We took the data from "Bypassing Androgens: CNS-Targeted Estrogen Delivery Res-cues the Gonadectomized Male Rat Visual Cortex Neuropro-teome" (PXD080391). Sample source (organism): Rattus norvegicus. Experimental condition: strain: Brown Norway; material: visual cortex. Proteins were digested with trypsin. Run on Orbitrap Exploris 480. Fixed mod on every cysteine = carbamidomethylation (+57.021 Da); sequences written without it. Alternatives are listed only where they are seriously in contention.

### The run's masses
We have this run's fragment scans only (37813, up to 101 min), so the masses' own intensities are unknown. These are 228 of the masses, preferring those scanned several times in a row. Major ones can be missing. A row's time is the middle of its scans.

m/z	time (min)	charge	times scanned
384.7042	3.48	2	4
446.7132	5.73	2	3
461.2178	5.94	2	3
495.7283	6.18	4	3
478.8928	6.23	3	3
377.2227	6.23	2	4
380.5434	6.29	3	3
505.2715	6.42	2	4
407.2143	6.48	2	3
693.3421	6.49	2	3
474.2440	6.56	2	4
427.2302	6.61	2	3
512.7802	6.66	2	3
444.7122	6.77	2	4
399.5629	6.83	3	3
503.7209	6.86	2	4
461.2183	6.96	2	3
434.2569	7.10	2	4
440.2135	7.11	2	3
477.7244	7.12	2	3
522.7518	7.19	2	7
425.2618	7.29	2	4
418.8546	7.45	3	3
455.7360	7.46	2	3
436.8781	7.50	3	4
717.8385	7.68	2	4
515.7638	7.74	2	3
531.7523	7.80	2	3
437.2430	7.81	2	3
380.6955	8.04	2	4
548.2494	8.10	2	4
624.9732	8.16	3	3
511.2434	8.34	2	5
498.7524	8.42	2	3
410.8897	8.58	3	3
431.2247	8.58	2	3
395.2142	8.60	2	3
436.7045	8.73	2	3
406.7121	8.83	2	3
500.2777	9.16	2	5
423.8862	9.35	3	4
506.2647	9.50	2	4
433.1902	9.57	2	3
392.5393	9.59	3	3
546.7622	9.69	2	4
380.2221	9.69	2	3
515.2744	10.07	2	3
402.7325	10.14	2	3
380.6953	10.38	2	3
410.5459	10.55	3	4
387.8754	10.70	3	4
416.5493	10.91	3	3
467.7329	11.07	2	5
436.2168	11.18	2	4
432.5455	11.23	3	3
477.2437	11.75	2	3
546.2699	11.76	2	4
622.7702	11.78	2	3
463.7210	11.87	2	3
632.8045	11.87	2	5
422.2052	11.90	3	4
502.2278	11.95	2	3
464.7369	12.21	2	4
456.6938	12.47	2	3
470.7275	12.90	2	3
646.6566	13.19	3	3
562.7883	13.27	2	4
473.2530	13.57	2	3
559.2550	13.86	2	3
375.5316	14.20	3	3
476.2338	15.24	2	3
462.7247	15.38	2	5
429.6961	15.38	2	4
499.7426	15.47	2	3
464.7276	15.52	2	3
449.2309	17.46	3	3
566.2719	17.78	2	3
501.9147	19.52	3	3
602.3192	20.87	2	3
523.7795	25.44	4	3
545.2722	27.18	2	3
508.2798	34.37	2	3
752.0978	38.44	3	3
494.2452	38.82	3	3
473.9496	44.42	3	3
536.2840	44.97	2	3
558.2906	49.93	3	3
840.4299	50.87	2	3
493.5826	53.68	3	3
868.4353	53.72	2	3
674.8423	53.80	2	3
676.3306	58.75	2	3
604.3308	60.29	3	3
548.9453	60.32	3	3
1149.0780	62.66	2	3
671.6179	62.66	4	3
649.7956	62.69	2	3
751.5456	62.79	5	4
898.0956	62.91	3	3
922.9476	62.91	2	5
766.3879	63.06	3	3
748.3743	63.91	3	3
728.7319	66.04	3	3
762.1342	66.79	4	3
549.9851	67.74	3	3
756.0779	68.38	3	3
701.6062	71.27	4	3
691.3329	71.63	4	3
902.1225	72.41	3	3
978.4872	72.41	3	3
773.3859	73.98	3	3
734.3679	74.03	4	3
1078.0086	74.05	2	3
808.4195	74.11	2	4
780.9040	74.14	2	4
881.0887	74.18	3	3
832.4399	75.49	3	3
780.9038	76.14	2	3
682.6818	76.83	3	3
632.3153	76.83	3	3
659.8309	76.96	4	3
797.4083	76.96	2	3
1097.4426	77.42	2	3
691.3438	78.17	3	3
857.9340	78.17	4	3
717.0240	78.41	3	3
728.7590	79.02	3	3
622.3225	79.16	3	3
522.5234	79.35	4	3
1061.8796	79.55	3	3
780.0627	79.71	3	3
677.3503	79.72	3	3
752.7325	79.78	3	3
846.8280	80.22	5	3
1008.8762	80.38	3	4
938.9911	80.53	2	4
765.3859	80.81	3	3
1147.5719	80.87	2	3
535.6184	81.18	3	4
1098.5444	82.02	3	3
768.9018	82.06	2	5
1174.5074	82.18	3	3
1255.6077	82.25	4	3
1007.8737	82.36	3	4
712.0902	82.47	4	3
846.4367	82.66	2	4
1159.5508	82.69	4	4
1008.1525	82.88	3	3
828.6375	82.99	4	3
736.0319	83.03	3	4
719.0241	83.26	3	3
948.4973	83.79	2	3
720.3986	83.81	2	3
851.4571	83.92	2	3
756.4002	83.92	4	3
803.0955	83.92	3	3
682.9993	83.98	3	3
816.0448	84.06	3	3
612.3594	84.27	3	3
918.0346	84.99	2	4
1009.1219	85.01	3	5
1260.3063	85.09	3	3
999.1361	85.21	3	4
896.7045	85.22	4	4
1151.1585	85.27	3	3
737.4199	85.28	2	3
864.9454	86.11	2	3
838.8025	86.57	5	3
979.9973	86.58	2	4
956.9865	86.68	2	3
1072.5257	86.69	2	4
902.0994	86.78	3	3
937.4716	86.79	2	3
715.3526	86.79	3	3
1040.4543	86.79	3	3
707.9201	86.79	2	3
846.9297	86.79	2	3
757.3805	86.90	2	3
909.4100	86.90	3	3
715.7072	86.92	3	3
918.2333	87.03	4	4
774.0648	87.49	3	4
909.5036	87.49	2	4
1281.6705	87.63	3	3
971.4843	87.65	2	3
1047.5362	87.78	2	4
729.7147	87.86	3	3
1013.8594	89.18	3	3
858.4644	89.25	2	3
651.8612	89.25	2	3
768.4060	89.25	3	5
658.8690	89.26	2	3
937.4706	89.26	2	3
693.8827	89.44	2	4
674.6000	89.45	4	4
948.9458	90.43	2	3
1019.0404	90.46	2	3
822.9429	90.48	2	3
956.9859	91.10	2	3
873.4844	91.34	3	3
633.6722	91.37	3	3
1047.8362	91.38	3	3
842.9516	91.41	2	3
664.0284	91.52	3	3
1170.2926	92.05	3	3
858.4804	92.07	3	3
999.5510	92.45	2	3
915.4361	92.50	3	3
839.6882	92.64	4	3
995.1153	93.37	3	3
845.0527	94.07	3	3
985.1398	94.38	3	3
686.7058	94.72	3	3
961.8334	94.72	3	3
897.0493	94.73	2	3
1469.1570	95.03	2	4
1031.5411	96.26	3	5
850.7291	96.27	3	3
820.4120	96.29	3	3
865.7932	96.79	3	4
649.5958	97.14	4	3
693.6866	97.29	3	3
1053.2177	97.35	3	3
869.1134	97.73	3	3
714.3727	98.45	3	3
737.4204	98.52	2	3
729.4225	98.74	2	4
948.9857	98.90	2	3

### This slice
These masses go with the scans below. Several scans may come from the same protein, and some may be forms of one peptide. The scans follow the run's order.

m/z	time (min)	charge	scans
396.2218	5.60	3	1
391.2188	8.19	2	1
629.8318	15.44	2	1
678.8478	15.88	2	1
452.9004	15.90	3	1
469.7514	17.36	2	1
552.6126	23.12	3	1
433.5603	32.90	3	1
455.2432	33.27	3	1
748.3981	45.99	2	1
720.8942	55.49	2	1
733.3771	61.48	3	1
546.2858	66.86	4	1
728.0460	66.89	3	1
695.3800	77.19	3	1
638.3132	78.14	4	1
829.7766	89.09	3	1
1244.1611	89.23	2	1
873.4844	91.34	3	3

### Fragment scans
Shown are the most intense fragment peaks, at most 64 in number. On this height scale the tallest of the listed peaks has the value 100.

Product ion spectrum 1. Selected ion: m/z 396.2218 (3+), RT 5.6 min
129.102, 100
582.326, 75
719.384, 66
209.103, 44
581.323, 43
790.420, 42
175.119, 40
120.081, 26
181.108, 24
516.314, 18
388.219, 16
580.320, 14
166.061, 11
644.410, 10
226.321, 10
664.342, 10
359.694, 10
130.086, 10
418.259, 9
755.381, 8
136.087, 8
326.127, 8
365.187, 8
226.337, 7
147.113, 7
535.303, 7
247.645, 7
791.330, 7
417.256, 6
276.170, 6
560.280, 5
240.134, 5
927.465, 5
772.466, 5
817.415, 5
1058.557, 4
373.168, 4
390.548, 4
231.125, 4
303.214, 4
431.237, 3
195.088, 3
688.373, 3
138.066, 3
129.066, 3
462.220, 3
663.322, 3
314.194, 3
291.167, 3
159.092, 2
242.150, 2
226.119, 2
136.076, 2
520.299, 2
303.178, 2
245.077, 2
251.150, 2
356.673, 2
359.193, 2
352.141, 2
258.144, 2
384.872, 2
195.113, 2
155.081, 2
Peaks accounted for:
175.119	y(1)
303.178	y(2)
314.194	b(5)++
390.548	precursor-NH3+++
431.237	y(3)
560.280	y(4)
688.373	y(5)
817.415	y(6)
927.465	y(7)-H2O
1058.557	y(8)
Proposed peptide: KLQEKEQQR
Probability correct: 90%

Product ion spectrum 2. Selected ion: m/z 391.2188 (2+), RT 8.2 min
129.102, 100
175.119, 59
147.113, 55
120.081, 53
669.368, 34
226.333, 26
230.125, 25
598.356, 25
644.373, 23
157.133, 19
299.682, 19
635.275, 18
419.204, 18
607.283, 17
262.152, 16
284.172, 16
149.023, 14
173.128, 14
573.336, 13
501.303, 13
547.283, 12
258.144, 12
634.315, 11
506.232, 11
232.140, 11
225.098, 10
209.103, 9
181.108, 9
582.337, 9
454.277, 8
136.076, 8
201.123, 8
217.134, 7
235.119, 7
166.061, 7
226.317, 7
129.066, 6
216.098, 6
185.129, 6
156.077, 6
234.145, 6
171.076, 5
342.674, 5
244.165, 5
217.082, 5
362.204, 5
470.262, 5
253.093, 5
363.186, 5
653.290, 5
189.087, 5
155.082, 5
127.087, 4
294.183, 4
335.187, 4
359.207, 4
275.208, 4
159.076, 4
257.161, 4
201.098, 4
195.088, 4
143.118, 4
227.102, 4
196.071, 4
Peaks accounted for:
175.119	y(1)
181.108	a(2)
209.103	b(2)
419.204	b(4)-H2O
573.336	y(5)
644.373	y(6)
Proposed peptide: HAEVVAR
Probability correct: 90%

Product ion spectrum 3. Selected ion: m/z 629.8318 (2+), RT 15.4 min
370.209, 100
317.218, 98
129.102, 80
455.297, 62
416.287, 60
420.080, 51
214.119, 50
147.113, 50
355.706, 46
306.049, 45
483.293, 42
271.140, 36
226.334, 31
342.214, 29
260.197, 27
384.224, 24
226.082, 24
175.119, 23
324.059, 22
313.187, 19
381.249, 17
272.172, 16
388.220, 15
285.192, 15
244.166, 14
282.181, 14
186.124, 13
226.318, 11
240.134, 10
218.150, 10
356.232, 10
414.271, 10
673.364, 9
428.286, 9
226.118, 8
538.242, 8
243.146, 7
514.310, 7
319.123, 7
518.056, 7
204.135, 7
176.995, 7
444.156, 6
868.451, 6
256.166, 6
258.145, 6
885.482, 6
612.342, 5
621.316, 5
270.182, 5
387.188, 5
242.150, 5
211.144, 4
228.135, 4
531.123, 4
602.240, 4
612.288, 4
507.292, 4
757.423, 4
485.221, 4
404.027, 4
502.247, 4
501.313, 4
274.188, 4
Peaks accounted for:
129.102	y(1)-H2O
147.113	y(1)
218.150	y(2)
370.209	y(7)-H2O++
428.286	y(4)
485.221	b(4)-NH3
502.247	b(4)
507.292	y(9)++
612.288	b(5)-H2O
612.342	y(6)-NH3
621.316	precursor-NH3++
757.423	y(7)
868.451	y(8)-NH3
885.482	y(8)
Proposed peptide: MNKQQNSPLAK
Probability correct: 99%

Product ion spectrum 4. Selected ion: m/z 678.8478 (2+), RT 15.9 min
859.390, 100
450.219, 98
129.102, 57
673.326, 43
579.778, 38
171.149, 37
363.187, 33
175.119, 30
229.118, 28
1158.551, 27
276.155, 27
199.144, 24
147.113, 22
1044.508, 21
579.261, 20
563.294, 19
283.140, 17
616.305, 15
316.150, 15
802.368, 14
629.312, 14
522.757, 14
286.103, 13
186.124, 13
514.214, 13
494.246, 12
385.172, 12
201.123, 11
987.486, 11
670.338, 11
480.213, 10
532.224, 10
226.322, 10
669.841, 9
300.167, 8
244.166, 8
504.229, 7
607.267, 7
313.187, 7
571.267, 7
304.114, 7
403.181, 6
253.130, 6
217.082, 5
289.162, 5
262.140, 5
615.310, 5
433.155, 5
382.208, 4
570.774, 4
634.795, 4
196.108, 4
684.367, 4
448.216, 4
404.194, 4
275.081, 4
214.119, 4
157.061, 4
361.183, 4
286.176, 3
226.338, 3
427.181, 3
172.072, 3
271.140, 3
Peaks accounted for:
171.149	a(2)
172.072	internal-NG
175.119	y(1)
186.124	internal-GK
199.144	b(2)
214.119	internal-VN
271.140	internal-VNG
300.167	internal-NGK
313.187	b(3)
361.183	y(3)
448.216	y(4)
494.246	y(10)++
522.757	y(11)++
570.774	y(12)-H2O++
571.267	y(12)-NH3++
579.778	y(12)++
616.305	y(6)
629.312	y(13)++
669.841	precursor-H2O++
670.338	precursor-NH3++
673.326	y(7)
684.367	b(7)
802.368	y(8)
859.390	y(9)
987.486	y(10)
1044.508	y(11)
1158.551	y(12)
Proposed peptide: VVNGKGEGPASADR
Probability correct: 99%

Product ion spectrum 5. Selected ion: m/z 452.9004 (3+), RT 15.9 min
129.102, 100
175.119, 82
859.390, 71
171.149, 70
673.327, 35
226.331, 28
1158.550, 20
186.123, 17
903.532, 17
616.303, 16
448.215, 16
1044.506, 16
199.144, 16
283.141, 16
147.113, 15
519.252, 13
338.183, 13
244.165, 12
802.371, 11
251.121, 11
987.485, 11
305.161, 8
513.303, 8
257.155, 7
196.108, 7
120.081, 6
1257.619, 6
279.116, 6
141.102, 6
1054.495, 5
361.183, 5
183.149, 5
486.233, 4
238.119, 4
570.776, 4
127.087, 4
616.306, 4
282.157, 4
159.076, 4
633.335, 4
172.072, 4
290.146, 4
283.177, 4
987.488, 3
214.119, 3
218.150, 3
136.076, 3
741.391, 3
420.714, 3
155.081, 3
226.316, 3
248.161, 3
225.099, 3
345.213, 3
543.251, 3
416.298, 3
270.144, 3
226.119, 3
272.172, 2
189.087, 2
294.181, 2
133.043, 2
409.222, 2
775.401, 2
The same neutral mass as scan 4, at another charge and at about the same time. Recurring here: that scan's y(4), y(6), y(7), y(8), y(9), y(10), y(11) and y(12).
Peaks accounted for:
127.087	internal-GP-CO
155.081	internal-GP
159.076	internal-AS
171.149	a(2)
172.072	internal-NG
175.119	y(1)
186.123	internal-GK
199.144	b(2)
214.119	internal-VN
226.119	internal-GPA
251.121	y(5)-H2O++
290.146	y(2)
361.183	y(3)
448.215	y(4)
519.252	y(5)
570.776	y(12)-H2O++
616.306	y(6)
673.327	y(7)
741.391	b(8)
802.371	y(8)
859.390	y(9)
987.485	y(10)
1044.506	y(11)
1158.550	y(12)
1257.619	y(13)
Proposed peptide: VVNGKGEGPASADR
Probability correct: 99%

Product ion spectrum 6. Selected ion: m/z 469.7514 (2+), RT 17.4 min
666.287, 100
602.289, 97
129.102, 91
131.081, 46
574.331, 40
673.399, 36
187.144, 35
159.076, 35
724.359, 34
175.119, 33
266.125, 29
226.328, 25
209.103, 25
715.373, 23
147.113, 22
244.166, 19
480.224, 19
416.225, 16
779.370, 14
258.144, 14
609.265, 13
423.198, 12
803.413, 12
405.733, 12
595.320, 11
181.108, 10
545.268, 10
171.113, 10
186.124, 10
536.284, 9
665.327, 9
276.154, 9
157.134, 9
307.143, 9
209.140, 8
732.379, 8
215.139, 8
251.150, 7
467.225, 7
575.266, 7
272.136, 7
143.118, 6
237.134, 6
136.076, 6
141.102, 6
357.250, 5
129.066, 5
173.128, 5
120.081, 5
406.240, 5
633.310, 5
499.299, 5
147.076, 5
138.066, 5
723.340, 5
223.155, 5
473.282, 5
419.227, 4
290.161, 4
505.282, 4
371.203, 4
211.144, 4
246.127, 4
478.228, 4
Peaks accounted for:
136.076	immonium Y
175.119	y(1)
187.144	a(2)
215.139	b(2)
419.227	y(6)++
467.225	y(3)
595.320	y(4)
724.359	y(5)
Proposed peptide: TLEKYER
Probability correct: 80%
Runners-up: none of these (20%)
Probably mixed in: HAVDIEEK, charge 2, m/z 470.74; its peaks: y(1) 147.113, b(2) 209.103, y(2) 276.154, b(4) 423.198, b(5) 536.284, y(5) 633.310, b(6) 665.327, y(6) 732.379, y(7) 803.413

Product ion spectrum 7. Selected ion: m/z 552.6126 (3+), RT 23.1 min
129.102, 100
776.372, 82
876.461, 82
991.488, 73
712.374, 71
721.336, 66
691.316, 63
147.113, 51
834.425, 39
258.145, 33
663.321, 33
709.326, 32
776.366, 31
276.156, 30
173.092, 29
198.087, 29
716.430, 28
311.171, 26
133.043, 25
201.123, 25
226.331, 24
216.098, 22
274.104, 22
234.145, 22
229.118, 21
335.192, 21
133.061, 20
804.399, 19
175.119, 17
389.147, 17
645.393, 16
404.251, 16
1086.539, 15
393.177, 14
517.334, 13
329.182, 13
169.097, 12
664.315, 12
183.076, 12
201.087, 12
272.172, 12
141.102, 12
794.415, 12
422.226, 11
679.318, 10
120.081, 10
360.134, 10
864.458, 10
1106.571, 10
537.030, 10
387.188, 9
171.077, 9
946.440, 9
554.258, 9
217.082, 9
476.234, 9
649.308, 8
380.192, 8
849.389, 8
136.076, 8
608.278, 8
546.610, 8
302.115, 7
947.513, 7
Peaks accounted for:
129.102	y(1)-H2O
147.113	y(1)
173.092	a(2)
183.076	b(2)-H2O
201.087	b(2)
258.145	y(2)-H2O
276.156	y(2)
380.192	internal-EHL
387.188	y(3)-H2O
476.234	y(4)
546.610	precursor-H2O+++
554.258	b(5)-H2O
664.315	y(6)
691.316	b(6)-H2O
709.326	b(6)
721.336	y(7)
804.399	b(7)-H2O
834.425	y(8)
947.513	y(9)
Proposed peptide: EANKEHLLGSTAEEK
Probability correct: 99%
Probably mixed in: LDCAQLKEK, charge 2, m/z 552.79; its peaks: b(2) 229.118, b(3) 389.147, y(3) 404.251, y(4) 517.334, y(5) 645.393, y(6) 716.430, y(7) 876.461, y(8) 991.488

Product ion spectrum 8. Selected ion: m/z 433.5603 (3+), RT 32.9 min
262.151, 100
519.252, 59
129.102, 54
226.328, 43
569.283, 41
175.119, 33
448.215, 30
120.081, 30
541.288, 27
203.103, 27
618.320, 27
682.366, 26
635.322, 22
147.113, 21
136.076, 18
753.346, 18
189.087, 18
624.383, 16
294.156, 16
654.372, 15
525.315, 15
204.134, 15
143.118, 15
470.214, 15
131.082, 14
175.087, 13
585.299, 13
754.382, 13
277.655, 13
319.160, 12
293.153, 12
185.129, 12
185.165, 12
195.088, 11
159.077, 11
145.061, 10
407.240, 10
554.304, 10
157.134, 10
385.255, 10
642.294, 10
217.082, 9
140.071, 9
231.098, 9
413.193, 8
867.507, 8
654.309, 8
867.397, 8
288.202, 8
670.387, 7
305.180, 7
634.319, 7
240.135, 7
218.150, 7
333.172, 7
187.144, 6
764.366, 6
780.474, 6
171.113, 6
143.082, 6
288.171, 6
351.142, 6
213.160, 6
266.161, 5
Peaks accounted for:
129.102	y(1)-H2O
145.061	b(2)
147.113	y(1)
218.150	y(2)
525.315	y(5)
624.383	y(6)
780.474	y(8)
867.507	y(9)
Proposed peptide: GSESASGVVGHLAK
Probability correct: 90%

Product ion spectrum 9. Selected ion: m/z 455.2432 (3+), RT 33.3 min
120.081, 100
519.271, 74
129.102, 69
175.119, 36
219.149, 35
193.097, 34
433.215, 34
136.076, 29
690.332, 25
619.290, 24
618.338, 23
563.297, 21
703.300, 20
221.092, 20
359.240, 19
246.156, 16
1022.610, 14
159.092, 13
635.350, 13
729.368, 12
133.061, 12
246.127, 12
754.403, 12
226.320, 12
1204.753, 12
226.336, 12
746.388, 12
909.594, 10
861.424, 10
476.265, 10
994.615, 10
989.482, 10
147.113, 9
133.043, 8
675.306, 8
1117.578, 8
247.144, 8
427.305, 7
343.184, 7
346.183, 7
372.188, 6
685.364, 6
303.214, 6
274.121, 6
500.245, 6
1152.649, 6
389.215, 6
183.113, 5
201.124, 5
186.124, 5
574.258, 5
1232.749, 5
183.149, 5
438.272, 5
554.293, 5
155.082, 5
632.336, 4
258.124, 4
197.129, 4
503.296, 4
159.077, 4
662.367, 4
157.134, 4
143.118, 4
Peaks accounted for:
120.081	immonium F
133.043	immonium C(cam)
175.119	y(1)
219.149	a(2)
246.156	y(2)
247.144	b(2)
359.240	y(3)
372.188	internal-KQD
500.245	internal-KQDQ
503.296	b(4)
519.271	y(4)
618.338	y(5)
746.388	b(6)
861.424	y(7)
989.482	y(8)
1117.578	y(9)
Proposed peptide: FVKQDQVCIAR
Probability correct: 99%

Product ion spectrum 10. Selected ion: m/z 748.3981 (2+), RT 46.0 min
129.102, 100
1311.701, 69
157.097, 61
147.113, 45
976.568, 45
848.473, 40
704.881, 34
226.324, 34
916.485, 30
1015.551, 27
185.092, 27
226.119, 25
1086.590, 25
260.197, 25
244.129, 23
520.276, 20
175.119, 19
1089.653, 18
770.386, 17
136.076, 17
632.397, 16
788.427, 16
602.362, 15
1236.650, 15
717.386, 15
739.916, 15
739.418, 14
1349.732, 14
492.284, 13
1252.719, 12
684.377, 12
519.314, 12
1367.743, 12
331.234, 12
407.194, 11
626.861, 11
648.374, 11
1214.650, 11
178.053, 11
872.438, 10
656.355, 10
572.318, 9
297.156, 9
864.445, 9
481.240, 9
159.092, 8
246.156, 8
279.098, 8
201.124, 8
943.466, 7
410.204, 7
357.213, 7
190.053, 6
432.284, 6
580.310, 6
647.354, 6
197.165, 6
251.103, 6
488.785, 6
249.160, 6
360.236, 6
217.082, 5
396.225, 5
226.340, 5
Peaks accounted for:
157.097	a(2)
175.119	y(1)
185.092	b(2)
297.156	internal-PQA
396.225	internal-PQAV
410.204	b(4)
481.240	b(5)
580.310	b(6)
602.362	y(5)
647.354	y(12)-H2O++
656.355	y(12)++
704.881	y(13)++
717.386	y(6)
788.427	y(7)
916.485	y(8)
1015.551	y(9)
1086.590	y(10)
1214.650	y(11)
1311.701	y(12)
Proposed peptide: SPPQAVQADVSLQR
Probability correct: 99%
Probably mixed in: KDYLKTDISTALK, charge 2, m/z 748.42; its peaks: y(1) 147.113, b(2) 244.129, y(2) 260.197, y(3) 331.234, b(3) 407.194, y(4) 432.284, y(5) 519.314, b(4) 520.276, y(6) 632.397, b(5) 648.374, y(8) 848.473, b(7) 864.445, y(9) 976.568, y(10) 1089.653, b(11) 1236.650, y(11) 1252.719, b(12) 1349.732, y(12) 1367.743

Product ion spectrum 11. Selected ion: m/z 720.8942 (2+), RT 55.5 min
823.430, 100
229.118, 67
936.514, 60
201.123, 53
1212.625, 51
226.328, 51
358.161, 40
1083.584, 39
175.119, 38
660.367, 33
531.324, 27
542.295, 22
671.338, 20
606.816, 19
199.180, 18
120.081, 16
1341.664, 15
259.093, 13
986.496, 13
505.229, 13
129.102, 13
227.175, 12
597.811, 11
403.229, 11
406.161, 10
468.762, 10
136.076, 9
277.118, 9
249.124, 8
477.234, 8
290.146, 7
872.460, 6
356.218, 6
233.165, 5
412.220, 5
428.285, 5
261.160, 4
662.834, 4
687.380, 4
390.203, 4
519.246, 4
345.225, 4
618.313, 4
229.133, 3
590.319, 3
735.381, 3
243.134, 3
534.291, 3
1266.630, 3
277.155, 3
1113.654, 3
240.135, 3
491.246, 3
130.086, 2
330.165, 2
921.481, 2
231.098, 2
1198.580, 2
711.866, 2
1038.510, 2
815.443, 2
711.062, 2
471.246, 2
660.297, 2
Peaks accounted for:
175.119	y(1)
199.180	a(2)
227.175	b(2)
345.225	y(3)
356.218	b(3)
687.380	y(6)
815.443	y(7)
872.460	y(8)
986.496	y(9)
Proposed peptide: LIEVNGQNVEGLR
Probability correct: 90%
Probably mixed in: VEEFLYEKLDR, charge 2, m/z 720.87; its peaks: b(2) 229.118, y(2) 290.146, b(3) 358.161, y(3) 403.229, b(4) 505.229, y(4) 531.324, b(5) 618.313, y(5) 660.367, y(6) 823.430, y(7) 936.514, b(8) 1038.510, y(8) 1083.584, y(9) 1212.625, b(10) 1266.630, y(10) 1341.664

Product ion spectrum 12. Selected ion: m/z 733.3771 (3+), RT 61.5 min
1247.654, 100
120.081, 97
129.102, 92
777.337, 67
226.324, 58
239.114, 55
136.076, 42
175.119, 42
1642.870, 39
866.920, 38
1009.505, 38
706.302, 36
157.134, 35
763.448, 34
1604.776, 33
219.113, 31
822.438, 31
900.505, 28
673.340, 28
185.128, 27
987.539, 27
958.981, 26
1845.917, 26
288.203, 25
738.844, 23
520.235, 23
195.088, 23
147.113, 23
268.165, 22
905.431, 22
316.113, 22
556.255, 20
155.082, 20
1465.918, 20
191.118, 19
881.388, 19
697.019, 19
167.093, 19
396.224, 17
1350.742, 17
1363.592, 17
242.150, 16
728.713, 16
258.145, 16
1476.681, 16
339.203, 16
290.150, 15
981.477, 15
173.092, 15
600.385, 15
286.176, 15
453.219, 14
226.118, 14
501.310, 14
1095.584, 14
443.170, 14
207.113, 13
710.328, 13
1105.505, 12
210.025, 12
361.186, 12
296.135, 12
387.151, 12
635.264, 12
Peaks accounted for:
136.076	immonium Y
175.119	y(1)
239.114	b(2)
268.165	internal-LPG
296.135	b(3)
339.203	internal-LQP
396.224	internal-PGLQ
443.170	b(4)
501.310	y(4)
556.255	b(5)
600.385	y(5)
710.328	b(7)
763.448	y(6)
900.505	y(7)
987.539	y(8)
1247.654	y(10)
1642.870	y(14)
Proposed peptide: THGM[Oxidation]LPGLQPYSHYVLNVR
Probability correct: 99%

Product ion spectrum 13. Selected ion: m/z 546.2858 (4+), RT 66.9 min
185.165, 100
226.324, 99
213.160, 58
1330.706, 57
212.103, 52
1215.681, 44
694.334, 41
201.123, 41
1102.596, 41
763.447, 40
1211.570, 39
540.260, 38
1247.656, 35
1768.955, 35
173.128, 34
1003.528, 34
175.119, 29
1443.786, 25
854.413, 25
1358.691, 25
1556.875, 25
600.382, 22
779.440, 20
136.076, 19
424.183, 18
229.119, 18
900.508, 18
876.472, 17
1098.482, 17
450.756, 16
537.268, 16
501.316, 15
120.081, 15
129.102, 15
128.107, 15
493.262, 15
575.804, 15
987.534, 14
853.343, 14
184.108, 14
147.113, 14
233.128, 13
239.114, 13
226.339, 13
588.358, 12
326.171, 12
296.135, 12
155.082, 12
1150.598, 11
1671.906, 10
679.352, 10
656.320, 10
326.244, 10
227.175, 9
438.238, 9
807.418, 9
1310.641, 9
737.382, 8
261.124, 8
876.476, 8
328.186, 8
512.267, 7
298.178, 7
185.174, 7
Compared with scan 12, the neutral mass is about 16.00 Da lighter. The peaks in common include scan 12's b(3), y(1), y(4), y(5), y(6), y(7), y(8) and y(10). Moved by the same mass: that scan's b(5) to 540.260, b(7) to 694.334.
Peaks accounted for:
136.076	immonium Y
175.119	y(1)
239.114	b(2)
296.135	b(3)
450.756	y(7)++
501.316	y(4)
512.267	a(5)
540.260	b(5)
575.804	y(9)++
600.382	y(5)
679.352	y(11)-H2O++
694.334	b(7)
763.447	y(6)
807.418	b(8)
900.508	y(7)
987.534	y(8)
1150.598	y(9)
1247.656	y(10)
1358.691	y(11)-NH3
Proposed peptide: THGMLPGLQPYSHYVLNVR
Probability correct: 99%
Probably mixed in: VTPNPDLLDLVQTADEKRR, charge 4, m/z 545.80; its peaks: b(2) 201.123, b(3) 298.178, y(4) 588.358, b(7) 737.382, y(8) 1003.528, y(9) 1102.596, y(10) 1215.681, y(11) 1330.706, y(12) 1443.786, y(13) 1556.875, y(14) 1671.906, y(15) 1768.955

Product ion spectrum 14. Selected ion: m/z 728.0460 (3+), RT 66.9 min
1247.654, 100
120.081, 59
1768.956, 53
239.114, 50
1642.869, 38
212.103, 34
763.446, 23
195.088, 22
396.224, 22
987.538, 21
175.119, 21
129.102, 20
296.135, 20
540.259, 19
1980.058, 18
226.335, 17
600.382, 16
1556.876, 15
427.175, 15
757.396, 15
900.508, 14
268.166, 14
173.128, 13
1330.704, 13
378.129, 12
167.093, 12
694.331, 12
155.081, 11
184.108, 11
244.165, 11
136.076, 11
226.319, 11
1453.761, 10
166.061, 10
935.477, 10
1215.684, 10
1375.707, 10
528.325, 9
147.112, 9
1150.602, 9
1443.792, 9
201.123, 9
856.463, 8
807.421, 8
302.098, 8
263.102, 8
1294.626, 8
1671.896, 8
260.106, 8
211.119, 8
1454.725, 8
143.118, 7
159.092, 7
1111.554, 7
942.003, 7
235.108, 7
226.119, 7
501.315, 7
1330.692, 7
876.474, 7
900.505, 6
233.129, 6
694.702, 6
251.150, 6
The same neutral mass as scan 13, at another charge and at about the same time. Recurring here: that scan's y(1), y(4), y(5), y(6), y(7), y(8), y(9) and y(10).
Peaks accounted for:
136.076	immonium Y
155.081	internal-PG
167.093	internal-HG-CO
175.119	y(1)
195.088	internal-HG
211.119	a(2)
226.119	internal-QP
239.114	b(2)
268.166	internal-LPG
296.135	b(3)
396.224	internal-PGLQ
427.175	b(4)
501.315	y(4)
540.259	b(5)
600.382	y(5)
694.331	b(7)
763.446	y(6)
807.421	b(8)
900.505	y(7)
935.477	b(9)
987.538	y(8)
1150.602	y(9)
1247.654	y(10)
1375.707	y(11)
1642.869	y(14)
Proposed peptide: THGMLPGLQPYSHYVLNVR
Probability correct: 99%

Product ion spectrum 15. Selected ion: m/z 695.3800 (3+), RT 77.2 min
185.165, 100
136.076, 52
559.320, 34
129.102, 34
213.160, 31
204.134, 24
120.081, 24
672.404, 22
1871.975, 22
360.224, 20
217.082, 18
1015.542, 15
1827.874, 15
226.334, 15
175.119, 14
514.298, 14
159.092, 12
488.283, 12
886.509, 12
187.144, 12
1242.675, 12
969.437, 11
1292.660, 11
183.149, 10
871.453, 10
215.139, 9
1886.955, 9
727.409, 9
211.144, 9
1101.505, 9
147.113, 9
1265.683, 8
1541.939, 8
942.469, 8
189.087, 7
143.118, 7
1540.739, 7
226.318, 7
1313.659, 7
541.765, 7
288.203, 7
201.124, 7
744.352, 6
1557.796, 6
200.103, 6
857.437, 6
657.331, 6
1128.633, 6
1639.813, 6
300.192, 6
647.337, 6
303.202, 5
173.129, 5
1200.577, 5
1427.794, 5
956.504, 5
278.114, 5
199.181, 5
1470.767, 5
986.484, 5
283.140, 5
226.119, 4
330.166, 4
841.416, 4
Peaks accounted for: nothing assigned
Proposed peptide: not identified
A peptide near this m/z would explain some peaks: ERVLTQLLGMVCDVRPQVHPNYR, charge 4, m/z 695.87; its peaks: y(1) 175.119, b(6) 727.409, y(10) 1265.683, y(12) 1540.739, y(13) 1639.813, y(15) 1827.874

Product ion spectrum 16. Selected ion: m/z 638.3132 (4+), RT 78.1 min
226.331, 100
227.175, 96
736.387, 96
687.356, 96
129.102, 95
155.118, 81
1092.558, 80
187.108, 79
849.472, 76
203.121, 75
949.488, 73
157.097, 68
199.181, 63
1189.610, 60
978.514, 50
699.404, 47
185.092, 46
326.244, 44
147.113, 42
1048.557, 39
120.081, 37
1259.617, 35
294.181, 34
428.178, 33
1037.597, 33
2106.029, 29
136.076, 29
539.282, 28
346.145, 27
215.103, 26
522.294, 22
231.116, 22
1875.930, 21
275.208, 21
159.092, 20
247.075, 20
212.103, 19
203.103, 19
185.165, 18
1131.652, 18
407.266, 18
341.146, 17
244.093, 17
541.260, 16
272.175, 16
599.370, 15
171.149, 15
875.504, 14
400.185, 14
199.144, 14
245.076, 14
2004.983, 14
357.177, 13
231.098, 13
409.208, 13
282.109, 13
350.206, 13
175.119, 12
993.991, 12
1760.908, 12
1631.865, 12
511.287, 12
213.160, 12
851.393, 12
Peaks accounted for:
129.102	y(1)-H2O
147.113	y(1)
203.121	a(2)
231.116	b(2)
275.208	y(2)
346.145	b(3)
875.504	y(7)
993.991	y(16)-H2O++
1131.652	y(9)
1631.865	y(13)
1760.908	y(14)
1875.930	y(15)
2004.983	y(16)
2106.029	y(17)
Proposed peptide: VMDVTEDEEEEIKQEINMLKK
Probability correct: 90%
Probably mixed in: SPNELVDDLFK, charge 2, m/z 638.82; its peaks: b(2) 185.092, y(2) 294.181, y(3) 407.266, b(4) 428.178, y(4) 522.294, b(5) 541.260, y(6) 736.387, y(7) 849.472, y(8) 978.514, y(9) 1092.558, y(10) 1189.610

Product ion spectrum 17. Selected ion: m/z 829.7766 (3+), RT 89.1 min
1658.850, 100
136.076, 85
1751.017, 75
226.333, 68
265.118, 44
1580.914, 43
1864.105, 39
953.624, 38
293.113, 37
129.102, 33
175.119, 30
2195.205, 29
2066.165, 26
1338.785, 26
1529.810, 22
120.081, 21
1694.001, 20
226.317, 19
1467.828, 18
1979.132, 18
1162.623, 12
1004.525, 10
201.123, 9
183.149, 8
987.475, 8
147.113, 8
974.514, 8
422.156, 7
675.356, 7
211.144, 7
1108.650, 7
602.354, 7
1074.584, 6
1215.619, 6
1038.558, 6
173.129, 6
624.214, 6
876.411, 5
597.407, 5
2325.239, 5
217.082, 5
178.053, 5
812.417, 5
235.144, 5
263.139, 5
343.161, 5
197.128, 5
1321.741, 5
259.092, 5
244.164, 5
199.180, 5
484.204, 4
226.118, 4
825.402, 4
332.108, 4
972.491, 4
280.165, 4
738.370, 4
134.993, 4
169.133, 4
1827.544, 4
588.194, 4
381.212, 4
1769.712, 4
Peaks accounted for:
136.076	immonium Y
175.119	y(1)
183.149	internal-LP-CO
211.144	internal-LP
217.082	internal-ES
259.092	internal-EE
265.118	a(2)
293.113	b(2)
332.108	internal-ESD
343.161	internal-EGGV
422.156	b(3)
597.407	y(5)
624.214	b(5)
953.624	y(8)
1108.650	y(10)-NH3
1162.623	y(22)++
1338.785	y(13)
1467.828	y(14)
1580.914	y(15)
1694.001	y(16)
1751.017	y(17)
1864.105	y(18)
1979.132	y(19)
2066.165	y(20)
2195.205	y(21)
Proposed peptide: YEESDLGLLEGGVGDSRLPLVLR
Probability correct: 99%

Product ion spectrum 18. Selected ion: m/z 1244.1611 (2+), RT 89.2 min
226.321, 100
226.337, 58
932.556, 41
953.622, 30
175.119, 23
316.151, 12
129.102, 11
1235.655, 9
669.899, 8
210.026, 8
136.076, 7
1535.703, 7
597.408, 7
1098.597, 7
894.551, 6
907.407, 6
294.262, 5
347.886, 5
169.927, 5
The same neutral mass as scan 17, in a different charge state and at about the same time. Recurring here: scan 17's y(1), y(5) and y(8).
Peaks accounted for:
136.076	immonium Y
175.119	y(1)
316.151	internal-SDL
597.408	y(5)
669.899	y(13)++
907.407	b(8)
932.556	y(18)++
953.622	y(8)
1235.655	precursor-NH3++
Proposed peptide: YEESDLGLLEGGVGDSRLPLVLR
Probability correct: 90%

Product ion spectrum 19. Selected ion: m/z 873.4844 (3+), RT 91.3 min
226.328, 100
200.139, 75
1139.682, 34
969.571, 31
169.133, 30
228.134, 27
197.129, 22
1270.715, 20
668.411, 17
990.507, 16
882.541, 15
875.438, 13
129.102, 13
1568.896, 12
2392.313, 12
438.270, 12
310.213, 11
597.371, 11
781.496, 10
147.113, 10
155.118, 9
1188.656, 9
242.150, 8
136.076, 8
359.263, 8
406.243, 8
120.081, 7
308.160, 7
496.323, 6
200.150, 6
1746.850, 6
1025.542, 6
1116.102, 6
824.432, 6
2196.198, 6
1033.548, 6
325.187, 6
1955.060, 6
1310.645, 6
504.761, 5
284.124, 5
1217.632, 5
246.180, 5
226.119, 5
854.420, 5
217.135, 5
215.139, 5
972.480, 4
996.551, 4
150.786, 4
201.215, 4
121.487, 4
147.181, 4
Peaks accounted for:
129.102	y(1)-H2O
147.113	y(1)
169.133	internal-VP-CO
197.129	internal-VP
200.139	a(2)
215.139	internal-TI
228.134	b(2)
242.150	internal-LQ
246.180	y(2)
308.160	b(3)-NH3
310.213	internal-PVL
325.187	b(3)
359.263	y(3)
406.243	b(4)-H2O
438.270	internal-PVLQ
496.323	y(4)
597.371	y(5)
668.411	y(6)
781.496	y(7)
882.541	y(8)
969.571	y(9)
1033.548	b(10)-H2O
1139.682	y(11)
1217.632	b(12)-H2O
1270.715	y(12)
Proposed peptide: QVPVLQTNNGPSLMGLSTIATHLVK
Probability correct: 99%

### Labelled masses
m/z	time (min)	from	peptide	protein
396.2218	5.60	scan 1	KLQEKEQQR	Mink1
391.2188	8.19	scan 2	HAEVVAR	Nherf2
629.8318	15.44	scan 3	MNKQQNSPLAK	Mink1
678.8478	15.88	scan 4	VVNGKGEGPASADR	Nrcam
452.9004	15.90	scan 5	VVNGKGEGPASADR	Nrcam
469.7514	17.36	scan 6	TLEKYER (uncertain)	Gspt1, if the peptide is right
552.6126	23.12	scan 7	EANKEHLLGSTAEEK	Eef1e1
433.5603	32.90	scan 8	GSESASGVVGHLAK	Ptprn
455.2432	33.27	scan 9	FVKQDQVCIAR	Gspt1
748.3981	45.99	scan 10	SPPQAVQADVSLQR	Ptprn
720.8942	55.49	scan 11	LIEVNGQNVEGLR	Nherf2
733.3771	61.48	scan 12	THGM[Oxidation]LPGLQPYSHYVLNVR	Nrcam
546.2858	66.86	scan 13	THGMLPGLQPYSHYVLNVR	Nrcam
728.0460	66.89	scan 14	THGMLPGLQPYSHYVLNVR	Nrcam
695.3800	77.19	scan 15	unassigned	-
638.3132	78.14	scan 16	VMDVTEDEEEEIKQEINMLKK	Mink1
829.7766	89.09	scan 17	YEESDLGLLEGGVGDSRLPLVLR	Setd3
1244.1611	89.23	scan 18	YEESDLGLLEGGVGDSRLPLVLR	Setd3
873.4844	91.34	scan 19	QVPVLQTNNGPSLMGLSTIATHLVK	Eef1e1

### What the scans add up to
- Scans 1, 3 and 16: 3 peptides of Misshapen-like kinase 1 (Mink1, F1LP90). These scans cover residues 55-75, 420-428 and 530-540 of its 1336 residues.
- Scans 2 and 11: 2 peptides of Na(+)/H(+) exchange regulatory cofactor NHE-RF (Nherf2, A0A8I5ZPM4). These scans cover residues 196-215 of its 338 residues.
- Scans 4, 5, 12, 13 and 14: 2 peptides of Neuronal cell adhesion molecule (Nrcam, P97686). These scans cover residues 911-943 of its 1214 residues.
- Scans 7 and 19: 2 peptides of Eukaryotic translation elongation factor 1 epsilon 1 (Eef1e1, A0A8I6A4G8). These scans cover residues 29-68 of its 223 residues.
- Scans 8 and 10: 2 peptides of Receptor-type tyrosine-protein phosphatase-like N (Ptprn, Q63259). These scans cover residues 227-240 and 327-340 of its 983 residues.